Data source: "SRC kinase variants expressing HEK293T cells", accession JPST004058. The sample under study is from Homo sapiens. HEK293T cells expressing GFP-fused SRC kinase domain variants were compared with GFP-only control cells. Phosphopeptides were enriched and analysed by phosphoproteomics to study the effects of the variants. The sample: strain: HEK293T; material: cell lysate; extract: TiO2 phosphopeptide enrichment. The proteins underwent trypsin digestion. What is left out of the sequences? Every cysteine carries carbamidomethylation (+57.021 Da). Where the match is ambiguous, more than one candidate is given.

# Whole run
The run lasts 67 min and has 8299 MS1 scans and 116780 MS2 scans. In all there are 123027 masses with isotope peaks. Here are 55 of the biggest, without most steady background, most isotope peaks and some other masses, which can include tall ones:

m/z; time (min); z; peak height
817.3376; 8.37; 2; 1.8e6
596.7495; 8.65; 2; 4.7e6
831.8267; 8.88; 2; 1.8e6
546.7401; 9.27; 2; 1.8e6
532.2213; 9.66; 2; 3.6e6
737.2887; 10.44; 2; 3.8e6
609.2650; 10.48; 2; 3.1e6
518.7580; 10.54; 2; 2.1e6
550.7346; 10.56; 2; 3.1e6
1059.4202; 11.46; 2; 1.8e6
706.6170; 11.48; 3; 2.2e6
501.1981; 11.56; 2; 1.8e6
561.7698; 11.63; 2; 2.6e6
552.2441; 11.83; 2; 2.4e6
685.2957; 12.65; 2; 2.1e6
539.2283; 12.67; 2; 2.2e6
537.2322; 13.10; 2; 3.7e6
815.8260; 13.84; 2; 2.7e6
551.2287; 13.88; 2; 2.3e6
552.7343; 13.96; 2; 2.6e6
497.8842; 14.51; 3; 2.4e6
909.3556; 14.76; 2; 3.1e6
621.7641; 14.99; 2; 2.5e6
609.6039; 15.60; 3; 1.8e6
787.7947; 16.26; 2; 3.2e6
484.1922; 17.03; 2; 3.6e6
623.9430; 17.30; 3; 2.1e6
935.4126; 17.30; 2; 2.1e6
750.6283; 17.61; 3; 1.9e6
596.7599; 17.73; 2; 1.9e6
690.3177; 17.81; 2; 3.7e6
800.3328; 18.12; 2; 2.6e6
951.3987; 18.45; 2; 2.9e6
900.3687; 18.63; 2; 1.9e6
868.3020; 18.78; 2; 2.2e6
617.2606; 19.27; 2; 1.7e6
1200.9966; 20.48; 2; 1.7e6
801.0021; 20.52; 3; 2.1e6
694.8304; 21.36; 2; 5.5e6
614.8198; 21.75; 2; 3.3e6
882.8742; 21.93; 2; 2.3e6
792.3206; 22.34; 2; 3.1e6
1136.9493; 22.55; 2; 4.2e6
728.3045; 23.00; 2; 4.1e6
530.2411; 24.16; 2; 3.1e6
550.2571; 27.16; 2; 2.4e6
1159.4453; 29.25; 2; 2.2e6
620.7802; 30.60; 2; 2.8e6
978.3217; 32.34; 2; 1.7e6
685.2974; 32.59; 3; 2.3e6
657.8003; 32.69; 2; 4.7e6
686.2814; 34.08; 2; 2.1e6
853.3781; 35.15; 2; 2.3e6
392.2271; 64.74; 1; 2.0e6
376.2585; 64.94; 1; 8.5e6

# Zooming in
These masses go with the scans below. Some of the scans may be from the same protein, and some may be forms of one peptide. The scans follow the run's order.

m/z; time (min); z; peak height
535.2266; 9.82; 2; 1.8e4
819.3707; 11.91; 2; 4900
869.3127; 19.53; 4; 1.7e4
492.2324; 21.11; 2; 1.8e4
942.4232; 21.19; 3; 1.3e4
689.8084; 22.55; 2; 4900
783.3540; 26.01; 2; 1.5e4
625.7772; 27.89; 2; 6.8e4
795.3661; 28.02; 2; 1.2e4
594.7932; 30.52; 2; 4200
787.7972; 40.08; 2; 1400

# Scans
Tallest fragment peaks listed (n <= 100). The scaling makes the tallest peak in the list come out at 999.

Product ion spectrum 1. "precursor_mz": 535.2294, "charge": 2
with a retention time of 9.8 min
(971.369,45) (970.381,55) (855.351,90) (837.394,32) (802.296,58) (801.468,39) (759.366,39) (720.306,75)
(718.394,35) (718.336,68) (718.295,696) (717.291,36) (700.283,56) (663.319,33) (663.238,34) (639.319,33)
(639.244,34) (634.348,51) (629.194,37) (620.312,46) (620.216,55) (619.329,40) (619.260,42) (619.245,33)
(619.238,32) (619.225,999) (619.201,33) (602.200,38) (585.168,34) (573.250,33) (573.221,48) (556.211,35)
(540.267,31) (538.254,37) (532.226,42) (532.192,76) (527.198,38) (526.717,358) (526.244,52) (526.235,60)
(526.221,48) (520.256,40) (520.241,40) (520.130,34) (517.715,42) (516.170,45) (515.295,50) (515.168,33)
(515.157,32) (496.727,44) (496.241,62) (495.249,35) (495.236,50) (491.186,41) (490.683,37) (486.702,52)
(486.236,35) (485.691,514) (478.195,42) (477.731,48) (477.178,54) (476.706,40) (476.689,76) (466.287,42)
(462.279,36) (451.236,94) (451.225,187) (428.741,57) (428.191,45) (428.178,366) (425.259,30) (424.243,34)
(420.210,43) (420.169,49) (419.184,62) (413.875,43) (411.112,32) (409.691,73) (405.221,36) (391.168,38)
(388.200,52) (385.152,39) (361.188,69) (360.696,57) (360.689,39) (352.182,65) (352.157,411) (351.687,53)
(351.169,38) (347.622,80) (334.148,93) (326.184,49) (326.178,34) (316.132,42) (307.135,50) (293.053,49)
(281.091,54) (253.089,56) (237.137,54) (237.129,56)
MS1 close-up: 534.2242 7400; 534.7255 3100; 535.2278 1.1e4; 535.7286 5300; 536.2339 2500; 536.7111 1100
Peak identities:
532.192,y3
619.225,y4
718.295,y5
855.351,y6
428.178,y6++
970.381,y7
485.691,y7++
352.157,b3
451.225,b4
538.254,b5
515.168,y3-NH3
602.200,y4-NH3
700.283,y5-H2O
476.689,y7-H2O++
477.178,y7-NH3++
334.148,b3-H2O
520.256,b5-H2O
486.236,parent-H3PO4++
526.221,parent-H2O++
526.717,parent-NH3++
237.137,int(HV)
Ranked matches: {"VDHVSNY(ph)R": "99%"}
Protein: RNA-binding motif protein, X-linked 2 (RBMX2, Q9Y388)

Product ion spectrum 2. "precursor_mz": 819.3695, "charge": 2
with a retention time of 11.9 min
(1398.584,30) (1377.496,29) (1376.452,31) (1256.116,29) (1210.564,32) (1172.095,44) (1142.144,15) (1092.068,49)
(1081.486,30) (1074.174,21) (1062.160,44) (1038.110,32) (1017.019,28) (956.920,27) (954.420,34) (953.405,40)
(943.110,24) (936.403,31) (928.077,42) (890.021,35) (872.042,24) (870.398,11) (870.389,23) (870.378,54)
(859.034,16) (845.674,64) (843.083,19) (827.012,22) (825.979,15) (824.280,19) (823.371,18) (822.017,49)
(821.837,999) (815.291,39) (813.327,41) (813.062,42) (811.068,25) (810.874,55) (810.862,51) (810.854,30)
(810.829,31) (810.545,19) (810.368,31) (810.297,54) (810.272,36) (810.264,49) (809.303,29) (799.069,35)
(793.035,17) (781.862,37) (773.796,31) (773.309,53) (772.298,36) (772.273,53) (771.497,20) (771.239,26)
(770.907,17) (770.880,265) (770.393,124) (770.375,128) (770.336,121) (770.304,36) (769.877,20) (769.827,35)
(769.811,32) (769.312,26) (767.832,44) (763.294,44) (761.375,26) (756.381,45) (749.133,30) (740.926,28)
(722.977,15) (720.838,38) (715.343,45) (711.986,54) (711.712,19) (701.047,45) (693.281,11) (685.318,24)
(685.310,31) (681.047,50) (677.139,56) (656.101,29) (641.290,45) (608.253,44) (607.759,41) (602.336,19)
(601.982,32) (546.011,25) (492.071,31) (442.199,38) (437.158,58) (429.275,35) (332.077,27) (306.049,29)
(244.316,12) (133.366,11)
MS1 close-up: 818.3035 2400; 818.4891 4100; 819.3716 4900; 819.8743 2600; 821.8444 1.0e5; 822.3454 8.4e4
Peak identities:
953.405,y8
1081.486,y9
641.290,y11++
685.318,b6
936.403,y8-NH3
770.375,parent-H3PO4++
810.368,parent-H2O++
810.854,parent-NH3++
Ranked matches: {"EVQAEQPSSSS(ph)PRR": "25%", "EVQAEQPSS(ph)SSPRR": "20%", "EVQAEQPS(ph)SSSPRR": "10%", "EVQAEQPSSS(ph)SPRR": "5%"}
Protein: RNA-binding motif protein, X-linked 2 (RBMX2, Q9Y388), if the peptide is right

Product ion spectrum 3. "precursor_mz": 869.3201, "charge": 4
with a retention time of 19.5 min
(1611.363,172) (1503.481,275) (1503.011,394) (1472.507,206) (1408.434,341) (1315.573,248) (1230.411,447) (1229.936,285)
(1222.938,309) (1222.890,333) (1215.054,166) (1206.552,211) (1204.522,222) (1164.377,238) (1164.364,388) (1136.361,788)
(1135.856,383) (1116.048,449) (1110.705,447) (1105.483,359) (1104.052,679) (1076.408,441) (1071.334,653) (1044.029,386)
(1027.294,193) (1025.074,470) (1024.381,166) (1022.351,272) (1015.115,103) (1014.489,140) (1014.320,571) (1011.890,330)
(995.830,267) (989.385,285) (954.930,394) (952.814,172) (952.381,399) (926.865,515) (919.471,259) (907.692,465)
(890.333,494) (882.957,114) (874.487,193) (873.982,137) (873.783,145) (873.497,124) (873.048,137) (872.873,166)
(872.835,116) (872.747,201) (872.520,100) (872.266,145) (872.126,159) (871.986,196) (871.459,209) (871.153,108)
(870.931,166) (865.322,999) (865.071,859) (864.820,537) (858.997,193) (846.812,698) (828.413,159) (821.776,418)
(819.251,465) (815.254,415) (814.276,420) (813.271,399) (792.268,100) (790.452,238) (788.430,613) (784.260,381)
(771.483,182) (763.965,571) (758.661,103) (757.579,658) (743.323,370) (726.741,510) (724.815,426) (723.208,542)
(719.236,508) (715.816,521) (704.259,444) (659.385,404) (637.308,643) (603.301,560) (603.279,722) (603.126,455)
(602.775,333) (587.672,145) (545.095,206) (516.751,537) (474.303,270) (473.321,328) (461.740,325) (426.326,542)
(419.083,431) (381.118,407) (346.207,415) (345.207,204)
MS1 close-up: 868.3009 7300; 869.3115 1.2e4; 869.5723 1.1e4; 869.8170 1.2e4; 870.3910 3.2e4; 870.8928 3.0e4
Peak identities:
345.207,y3
659.385,y5
788.430,y6
516.751,y8++
602.775,y10++
724.815,y12++
1011.890,y18++
1076.408,y19++
952.381,y25+++
1024.381,y27+++
726.741,b11++
784.260,b12++
1071.334,b18++
1135.856,b19++
757.579,b19+++
1164.364,b20++
1408.434,b24++
1044.029,b26+++
1014.489,y8-H2O
1315.573,y11-H2O
715.816,y12-H2O++
864.820,parent-H2O++++
865.071,parent-NH3++++
865.322,parent-NH3++++ isotope
1136.361,b19++ isotope
Ranked matches: {"Y(ph)CSEHSVNEHEDGDGDDDEGDDEEWKPTK": "40%", "YCSEHS(ph)VNEHEDGDGDDDEGDDEEWKPTK": "30%", "YCS(ph)EHSVNEHEDGDGDDDEGDDEEWKPTK": "15%"}
Protein: Chromosome-associated kinesin KIF4A (KIF4A, O95239)

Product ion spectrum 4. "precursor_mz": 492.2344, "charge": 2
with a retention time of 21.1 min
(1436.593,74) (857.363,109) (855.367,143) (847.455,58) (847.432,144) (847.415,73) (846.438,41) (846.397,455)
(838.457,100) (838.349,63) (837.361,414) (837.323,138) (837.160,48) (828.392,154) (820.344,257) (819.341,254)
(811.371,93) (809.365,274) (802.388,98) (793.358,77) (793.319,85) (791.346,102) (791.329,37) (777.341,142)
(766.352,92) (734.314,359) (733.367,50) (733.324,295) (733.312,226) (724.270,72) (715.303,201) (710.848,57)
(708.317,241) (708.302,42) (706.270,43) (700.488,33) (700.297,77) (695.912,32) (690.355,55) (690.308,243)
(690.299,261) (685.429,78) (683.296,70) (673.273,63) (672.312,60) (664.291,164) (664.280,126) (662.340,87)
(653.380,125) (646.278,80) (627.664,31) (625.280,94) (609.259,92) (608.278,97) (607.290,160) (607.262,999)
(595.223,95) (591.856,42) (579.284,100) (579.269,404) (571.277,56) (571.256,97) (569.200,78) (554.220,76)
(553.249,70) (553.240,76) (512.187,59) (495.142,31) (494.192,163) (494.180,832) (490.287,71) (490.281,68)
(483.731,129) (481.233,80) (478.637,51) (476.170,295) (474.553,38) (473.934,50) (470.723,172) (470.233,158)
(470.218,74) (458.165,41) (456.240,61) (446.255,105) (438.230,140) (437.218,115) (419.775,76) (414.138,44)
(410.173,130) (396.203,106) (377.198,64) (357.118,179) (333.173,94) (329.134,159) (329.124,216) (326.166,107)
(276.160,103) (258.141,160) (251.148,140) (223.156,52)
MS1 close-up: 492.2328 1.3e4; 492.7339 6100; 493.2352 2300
Peak identities:
276.160,y2
377.198,y3
490.287,y4
733.312,y5
846.397,y6
251.148,b2
494.180,b3
607.262,b4
708.317,b5
837.361,b6
258.141,y2-H2O
715.303,y5-H2O
828.392,y6-H2O
476.170,b3-H2O
690.299,b5-H2O
819.341,b6-H2O
410.173,b6-H2O++
223.156,a2
579.269,a4
458.165,int(Y(ph)LT)
820.344,b6-H2O isotope
Ranked matches: {"HLY(ph)LTEK": "99%"}
Protein: E3 ubiquitin-protein ligase UBR4 (UBR4, Q5T4S7)

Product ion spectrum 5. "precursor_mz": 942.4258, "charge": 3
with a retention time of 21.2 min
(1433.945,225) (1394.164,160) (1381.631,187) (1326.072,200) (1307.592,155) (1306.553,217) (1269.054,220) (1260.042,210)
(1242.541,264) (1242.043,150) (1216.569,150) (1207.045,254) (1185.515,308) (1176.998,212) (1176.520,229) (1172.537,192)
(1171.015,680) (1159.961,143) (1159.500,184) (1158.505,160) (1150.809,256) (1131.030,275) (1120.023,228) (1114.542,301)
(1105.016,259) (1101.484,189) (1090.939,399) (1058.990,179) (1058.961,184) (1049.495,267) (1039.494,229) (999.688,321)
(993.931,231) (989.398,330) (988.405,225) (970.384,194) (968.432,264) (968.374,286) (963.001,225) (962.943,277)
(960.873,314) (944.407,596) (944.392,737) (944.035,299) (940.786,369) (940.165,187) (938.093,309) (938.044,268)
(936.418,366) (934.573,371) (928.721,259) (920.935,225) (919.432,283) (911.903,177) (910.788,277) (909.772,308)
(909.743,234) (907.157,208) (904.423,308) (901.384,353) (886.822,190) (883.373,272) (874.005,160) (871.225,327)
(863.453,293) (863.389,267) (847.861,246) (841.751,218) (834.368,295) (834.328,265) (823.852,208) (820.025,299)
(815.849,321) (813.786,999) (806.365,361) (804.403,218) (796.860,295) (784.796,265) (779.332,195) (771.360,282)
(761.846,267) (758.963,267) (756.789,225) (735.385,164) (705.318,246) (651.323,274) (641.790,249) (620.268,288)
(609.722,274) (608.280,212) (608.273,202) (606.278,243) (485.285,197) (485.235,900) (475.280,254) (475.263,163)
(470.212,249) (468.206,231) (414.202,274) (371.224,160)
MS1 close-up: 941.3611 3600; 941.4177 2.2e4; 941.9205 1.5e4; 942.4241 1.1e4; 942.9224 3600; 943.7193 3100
Peak identities:
475.263,y4
901.384,y8
988.405,y9
1101.484,y10
1158.505,y11
608.273,y12++
823.852,y17++
993.931,y20++
1171.015,y23++
1242.043,y25++
1306.553,y26++
414.202,b4
485.235,b5
1381.631,b13
834.368,b17++
919.432,b19++
962.943,b20++
1269.054,b26++
1326.072,b27++
883.373,y8-H2O
970.384,y9-H2O
468.206,b5-NH3
761.846,b15-NH3++
796.860,b16-H2O++
1260.042,b26-H2O++
909.772,parent-H3PO4+++
936.418,parent-H2O+++
1159.500,y11 isotope
1242.541,y25++ isotope
Ranked matches: {"VNEAAPEKPQDDSGTAGGISSTS(ph)ASVNR": "65%", "VNEAAPEKPQDDSGTAGGISS(ph)TSASVNR": "15%", "VNEAAPEKPQDDSGTAGGISST(ph)SASVNR": "15%"}
Protein: E3 ubiquitin-protein ligase UBR4 (UBR4, Q5T4S7)

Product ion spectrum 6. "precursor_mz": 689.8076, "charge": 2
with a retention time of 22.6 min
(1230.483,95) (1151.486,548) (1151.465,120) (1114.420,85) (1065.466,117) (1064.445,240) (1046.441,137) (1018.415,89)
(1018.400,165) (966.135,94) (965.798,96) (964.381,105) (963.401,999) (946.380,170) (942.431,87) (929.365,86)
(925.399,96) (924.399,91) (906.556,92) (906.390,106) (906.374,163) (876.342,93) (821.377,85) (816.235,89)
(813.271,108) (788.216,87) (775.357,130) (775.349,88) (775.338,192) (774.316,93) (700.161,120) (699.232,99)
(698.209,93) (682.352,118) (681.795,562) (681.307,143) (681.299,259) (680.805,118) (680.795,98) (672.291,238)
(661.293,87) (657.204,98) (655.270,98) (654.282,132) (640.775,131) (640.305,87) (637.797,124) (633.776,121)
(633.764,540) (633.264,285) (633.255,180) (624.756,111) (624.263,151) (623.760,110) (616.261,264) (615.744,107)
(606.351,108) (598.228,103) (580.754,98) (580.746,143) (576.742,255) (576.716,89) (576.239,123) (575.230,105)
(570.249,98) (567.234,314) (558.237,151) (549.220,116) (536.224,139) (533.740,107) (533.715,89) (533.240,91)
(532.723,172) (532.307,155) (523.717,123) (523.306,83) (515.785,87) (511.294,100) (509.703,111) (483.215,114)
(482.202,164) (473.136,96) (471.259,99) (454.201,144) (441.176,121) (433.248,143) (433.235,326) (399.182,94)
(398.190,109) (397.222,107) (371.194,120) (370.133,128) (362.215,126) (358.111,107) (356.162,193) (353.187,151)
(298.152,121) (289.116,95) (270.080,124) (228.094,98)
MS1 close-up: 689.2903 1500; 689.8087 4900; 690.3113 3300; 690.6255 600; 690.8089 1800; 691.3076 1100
Peak identities:
433.235,y4
532.307,y5
775.338,y6
906.374,y7
963.401,y8
482.202,y8++
1064.445,y9
532.723,y9++
1151.486,y10
576.239,y10++
633.264,y11++
946.380,b8
1046.441,y9-H2O
523.717,y9-H2O++
567.234,y10-H2O++
624.263,y11-H2O++
624.756,y11-NH3++
399.182,b4-NH3
1114.420,b10-NH3
680.805,parent-H2O++
681.299,parent-NH3++
681.307,parent-H2O++ isotope
Ranked matches: {"LNSTGMY(ph)VANTK": "99%"}
Protein: E3 ubiquitin-protein ligase UBR4 (UBR4, Q5T4S7)

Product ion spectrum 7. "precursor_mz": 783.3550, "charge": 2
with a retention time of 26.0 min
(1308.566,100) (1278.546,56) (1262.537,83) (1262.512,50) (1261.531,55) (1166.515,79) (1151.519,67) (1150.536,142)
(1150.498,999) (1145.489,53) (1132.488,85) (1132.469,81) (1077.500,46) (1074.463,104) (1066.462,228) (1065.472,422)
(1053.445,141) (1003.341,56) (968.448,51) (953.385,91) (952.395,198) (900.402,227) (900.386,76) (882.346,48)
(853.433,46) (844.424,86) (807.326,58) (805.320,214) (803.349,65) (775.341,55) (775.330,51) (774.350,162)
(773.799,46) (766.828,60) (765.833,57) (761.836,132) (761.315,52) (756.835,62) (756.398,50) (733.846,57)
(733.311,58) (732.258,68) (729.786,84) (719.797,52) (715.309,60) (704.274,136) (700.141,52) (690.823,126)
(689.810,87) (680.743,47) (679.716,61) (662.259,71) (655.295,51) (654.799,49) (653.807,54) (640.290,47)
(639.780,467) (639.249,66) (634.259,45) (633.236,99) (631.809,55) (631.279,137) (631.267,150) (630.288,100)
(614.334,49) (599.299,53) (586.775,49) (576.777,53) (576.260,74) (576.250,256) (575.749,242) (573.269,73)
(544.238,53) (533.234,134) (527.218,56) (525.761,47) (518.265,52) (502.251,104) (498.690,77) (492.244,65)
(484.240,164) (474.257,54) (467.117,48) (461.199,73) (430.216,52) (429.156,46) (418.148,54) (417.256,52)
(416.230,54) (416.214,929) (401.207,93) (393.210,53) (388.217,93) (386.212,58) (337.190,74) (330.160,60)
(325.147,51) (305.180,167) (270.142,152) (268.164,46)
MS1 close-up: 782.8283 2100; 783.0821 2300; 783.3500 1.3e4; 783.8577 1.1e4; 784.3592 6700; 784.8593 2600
Peak identities:
418.148,y2
633.236,y4
704.274,y5
805.320,y6
952.395,y7
1053.445,y8
527.218,y8++
1150.498,y9
575.749,y9++
1278.546,y10
639.780,y10++
416.214,b4
1132.488,y9-H2O
1261.531,y10-NH3
631.267,y10-NH3++
270.142,b3-H2O
844.424,b8-H2O
388.217,a4
774.350,parent-H2O++
576.250,y9++ isotope
1262.537,y10-NH3 isotope
Ranked matches: {"TSVQPTFTASQY(ph)R": "99%"}
Protein: E3 ubiquitin-protein ligase UBR4 (UBR4, Q5T4S7)
Probably co-isolated: ADTLTPEECQQFK, 2+, precursor 783.86. Ions: b5 502.251, b6 599.299, y8 1065.472, y9 1166.515

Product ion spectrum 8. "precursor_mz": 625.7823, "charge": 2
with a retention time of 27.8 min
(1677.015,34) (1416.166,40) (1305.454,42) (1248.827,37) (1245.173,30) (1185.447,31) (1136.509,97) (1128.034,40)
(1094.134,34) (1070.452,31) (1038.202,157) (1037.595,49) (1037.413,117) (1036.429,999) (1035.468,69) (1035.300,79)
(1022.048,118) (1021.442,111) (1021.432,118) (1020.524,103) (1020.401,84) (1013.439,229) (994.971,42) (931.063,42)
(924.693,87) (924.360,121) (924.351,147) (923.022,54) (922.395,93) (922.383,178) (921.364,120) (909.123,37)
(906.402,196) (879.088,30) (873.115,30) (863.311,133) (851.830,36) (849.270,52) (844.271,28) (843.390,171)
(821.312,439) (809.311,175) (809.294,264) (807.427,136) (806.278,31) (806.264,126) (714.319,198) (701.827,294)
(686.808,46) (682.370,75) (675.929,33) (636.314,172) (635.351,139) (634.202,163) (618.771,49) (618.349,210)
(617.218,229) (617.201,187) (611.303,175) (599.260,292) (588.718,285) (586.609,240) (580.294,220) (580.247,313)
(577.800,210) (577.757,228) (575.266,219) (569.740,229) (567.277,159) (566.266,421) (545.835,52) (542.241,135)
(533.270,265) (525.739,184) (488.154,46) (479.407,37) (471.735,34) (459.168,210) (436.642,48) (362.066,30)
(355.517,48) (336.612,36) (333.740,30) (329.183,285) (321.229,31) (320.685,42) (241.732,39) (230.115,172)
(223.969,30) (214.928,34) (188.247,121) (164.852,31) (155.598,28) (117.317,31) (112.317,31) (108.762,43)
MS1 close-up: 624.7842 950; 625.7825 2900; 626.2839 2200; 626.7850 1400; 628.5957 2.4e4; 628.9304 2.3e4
Peak identities:
566.266,y4
809.294,y5
922.383,y6
1036.429,y7
575.266,y8++
329.183,b3
Ranked matches: {"TINLY(ph)YNNR": "98%"}
Protein: E3 ubiquitin-protein ligase UBR4 (UBR4, Q5T4S7)

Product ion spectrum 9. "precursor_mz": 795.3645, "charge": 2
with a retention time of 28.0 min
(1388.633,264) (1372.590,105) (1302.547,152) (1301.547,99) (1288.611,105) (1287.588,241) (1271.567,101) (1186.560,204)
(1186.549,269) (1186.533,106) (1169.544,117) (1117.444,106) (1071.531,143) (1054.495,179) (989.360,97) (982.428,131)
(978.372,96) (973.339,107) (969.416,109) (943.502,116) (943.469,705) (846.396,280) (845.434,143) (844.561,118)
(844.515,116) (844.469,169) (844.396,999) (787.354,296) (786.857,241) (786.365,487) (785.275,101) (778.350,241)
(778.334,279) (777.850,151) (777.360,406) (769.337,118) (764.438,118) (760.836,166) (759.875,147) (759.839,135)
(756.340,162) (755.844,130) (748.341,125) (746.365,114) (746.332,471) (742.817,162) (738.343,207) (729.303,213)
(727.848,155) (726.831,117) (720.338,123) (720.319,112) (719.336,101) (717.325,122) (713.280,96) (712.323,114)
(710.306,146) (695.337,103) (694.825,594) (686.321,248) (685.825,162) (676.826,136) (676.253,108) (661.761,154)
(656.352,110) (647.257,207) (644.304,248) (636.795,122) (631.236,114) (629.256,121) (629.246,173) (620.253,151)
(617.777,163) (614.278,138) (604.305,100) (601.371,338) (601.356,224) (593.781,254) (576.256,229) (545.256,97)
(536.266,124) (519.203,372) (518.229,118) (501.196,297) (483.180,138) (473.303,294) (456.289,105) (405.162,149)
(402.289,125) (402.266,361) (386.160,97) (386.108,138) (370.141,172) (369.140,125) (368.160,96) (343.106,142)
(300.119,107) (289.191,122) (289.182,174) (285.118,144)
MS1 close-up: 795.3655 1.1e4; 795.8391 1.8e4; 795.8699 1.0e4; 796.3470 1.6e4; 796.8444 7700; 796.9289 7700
Peak identities:
289.191,y3
402.266,y4
473.303,y5
601.371,y6
844.396,y7
943.469,y8
1071.531,y9
536.266,y9++
1186.549,y10
593.781,y10++
1287.588,y11
644.304,y11++
1388.633,y12
694.825,y12++
738.343,y13++
519.203,b5
647.257,b6
746.332,b7
989.360,b8
1301.547,b11
1372.590,b12
456.289,y5-NH3
1054.495,y9-NH3
1169.544,y10-NH3
685.825,y12-H2O++
686.321,y12-NH3++
285.118,b3-H2O
386.160,b4-H2O
501.196,b5-H2O
629.256,b6-H2O
729.303,b7-NH3
746.365,parent-H3PO4++
786.365,parent-H2O++
786.857,parent-NH3++
343.106,int(VY(ph))
405.162,int(STTD)
787.354,parent-NH3++ isotope
1302.547,b11 isotope
Ranked matches: {"NSTTDQVY(ph)QAIAAK": "99%"}
Protein: Sorting nexin-27 (SNX27, Q96L92)

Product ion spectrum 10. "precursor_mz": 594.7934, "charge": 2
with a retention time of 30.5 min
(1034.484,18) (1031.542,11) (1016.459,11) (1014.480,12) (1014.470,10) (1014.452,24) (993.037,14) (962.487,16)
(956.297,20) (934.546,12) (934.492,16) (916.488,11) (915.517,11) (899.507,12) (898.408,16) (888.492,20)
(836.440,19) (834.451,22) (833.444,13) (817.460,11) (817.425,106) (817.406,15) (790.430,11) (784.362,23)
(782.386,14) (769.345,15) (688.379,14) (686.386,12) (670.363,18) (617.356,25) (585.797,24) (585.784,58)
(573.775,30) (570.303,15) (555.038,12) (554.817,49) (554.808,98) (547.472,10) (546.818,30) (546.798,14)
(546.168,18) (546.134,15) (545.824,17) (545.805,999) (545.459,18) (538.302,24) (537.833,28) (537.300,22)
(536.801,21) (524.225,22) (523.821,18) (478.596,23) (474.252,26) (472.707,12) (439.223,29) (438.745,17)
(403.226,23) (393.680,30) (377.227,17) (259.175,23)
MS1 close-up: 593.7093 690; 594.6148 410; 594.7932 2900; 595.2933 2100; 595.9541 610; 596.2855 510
Peak identities:
403.226,y3
617.356,y5
784.362,y6
393.680,b6++
1014.470,b8
686.386,y6-H3PO4
833.444,y7-H3PO4
934.492,y8-H3PO4
474.252,b4-H3PO4
688.379,b6-H3PO4
817.425,b7-H3PO4
916.488,b8-H3PO4
377.227,a3
545.805,parent-H3PO4++
585.784,parent-H2O++
Ranked matches: {"RTFS(ph)LTEVR": "95%"}
Protein: Chromosome-associated kinesin KIF4A (KIF4A, O95239)

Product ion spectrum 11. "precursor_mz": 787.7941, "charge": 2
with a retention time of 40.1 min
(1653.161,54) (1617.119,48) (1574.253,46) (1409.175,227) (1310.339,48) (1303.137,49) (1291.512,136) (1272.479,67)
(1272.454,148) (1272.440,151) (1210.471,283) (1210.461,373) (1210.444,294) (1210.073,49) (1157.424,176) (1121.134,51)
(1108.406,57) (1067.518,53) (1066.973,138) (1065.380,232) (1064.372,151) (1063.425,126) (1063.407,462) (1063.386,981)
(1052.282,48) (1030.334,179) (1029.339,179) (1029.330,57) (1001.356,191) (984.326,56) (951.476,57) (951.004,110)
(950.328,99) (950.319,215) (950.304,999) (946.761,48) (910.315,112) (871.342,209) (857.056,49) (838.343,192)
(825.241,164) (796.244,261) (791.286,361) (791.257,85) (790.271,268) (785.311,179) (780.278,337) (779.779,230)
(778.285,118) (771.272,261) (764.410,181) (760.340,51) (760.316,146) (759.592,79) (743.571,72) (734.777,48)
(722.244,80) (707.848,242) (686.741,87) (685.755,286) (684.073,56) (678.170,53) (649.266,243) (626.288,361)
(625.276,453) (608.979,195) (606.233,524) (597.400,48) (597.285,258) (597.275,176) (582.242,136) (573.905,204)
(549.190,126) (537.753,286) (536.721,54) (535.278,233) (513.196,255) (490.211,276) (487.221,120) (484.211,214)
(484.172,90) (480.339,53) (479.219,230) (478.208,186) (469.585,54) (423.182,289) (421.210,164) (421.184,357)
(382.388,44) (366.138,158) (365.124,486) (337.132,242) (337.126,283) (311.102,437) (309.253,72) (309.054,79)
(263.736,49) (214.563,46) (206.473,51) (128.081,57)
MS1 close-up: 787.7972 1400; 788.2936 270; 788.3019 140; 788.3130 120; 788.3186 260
Peak identities:
790.271,y5
950.304,y6
1063.386,y7
1210.461,y8
685.755,y9++
365.124,b3
625.276,b5
785.311,b6
337.132,a3
597.285,a5
Ranked matches: {"GFCFLCY(ph)EDQR": "99%"}
Protein: RNA-binding motif protein, X-linked 2 (RBMX2, Q9Y388)

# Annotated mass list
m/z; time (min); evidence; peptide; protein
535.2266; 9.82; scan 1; VDHVSNY(ph)R; RBMX2
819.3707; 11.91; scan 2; EVQAEQPSSSS(ph)PRR (only a guess); RBMX2, if the peptide is right
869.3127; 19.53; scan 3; Y(ph)CSEHSVNEHEDGDGDDDEGDDEEWKPTK (site uncertain); KIF4A
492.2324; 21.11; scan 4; HLY(ph)LTEK; UBR4
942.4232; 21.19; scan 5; VNEAAPEKPQDDSGTAGGISSTS(ph)ASVNR (site uncertain); UBR4
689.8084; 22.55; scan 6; LNSTGMY(ph)VANTK; UBR4
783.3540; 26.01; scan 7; TSVQPTFTASQY(ph)R; UBR4
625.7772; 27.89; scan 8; TINLY(ph)YNNR; UBR4
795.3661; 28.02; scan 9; NSTTDQVY(ph)QAIAAK; SNX27
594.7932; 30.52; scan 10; RTFS(ph)LTEVR; KIF4A
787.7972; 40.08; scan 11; GFCFLCY(ph)EDQR; RBMX2

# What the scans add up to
- Scans 1 and 11: 2 peptides of RNA-binding motif protein, X-linked 2 (RBMX2, Q9Y388). These scans cover residues 78-88 and 109-116 of its 322 residues. Scan 2 may belong here too.
- Scans 3 and 10: 2 peptides of Chromosome-associated kinesin KIF4A (KIF4A, O95239). These scans cover residues 798-806 and 1046-1074 of its 1232 residues.
- Scans 4, 5, 6, 7 and 8: 5 peptides of E3 ubiquitin-protein ligase UBR4 (UBR4, Q5T4S7). These scans cover residues 2321-2332, 3589-3597, 3767-3794, 3845-3857 and 4094-4100 of its 5183 residues.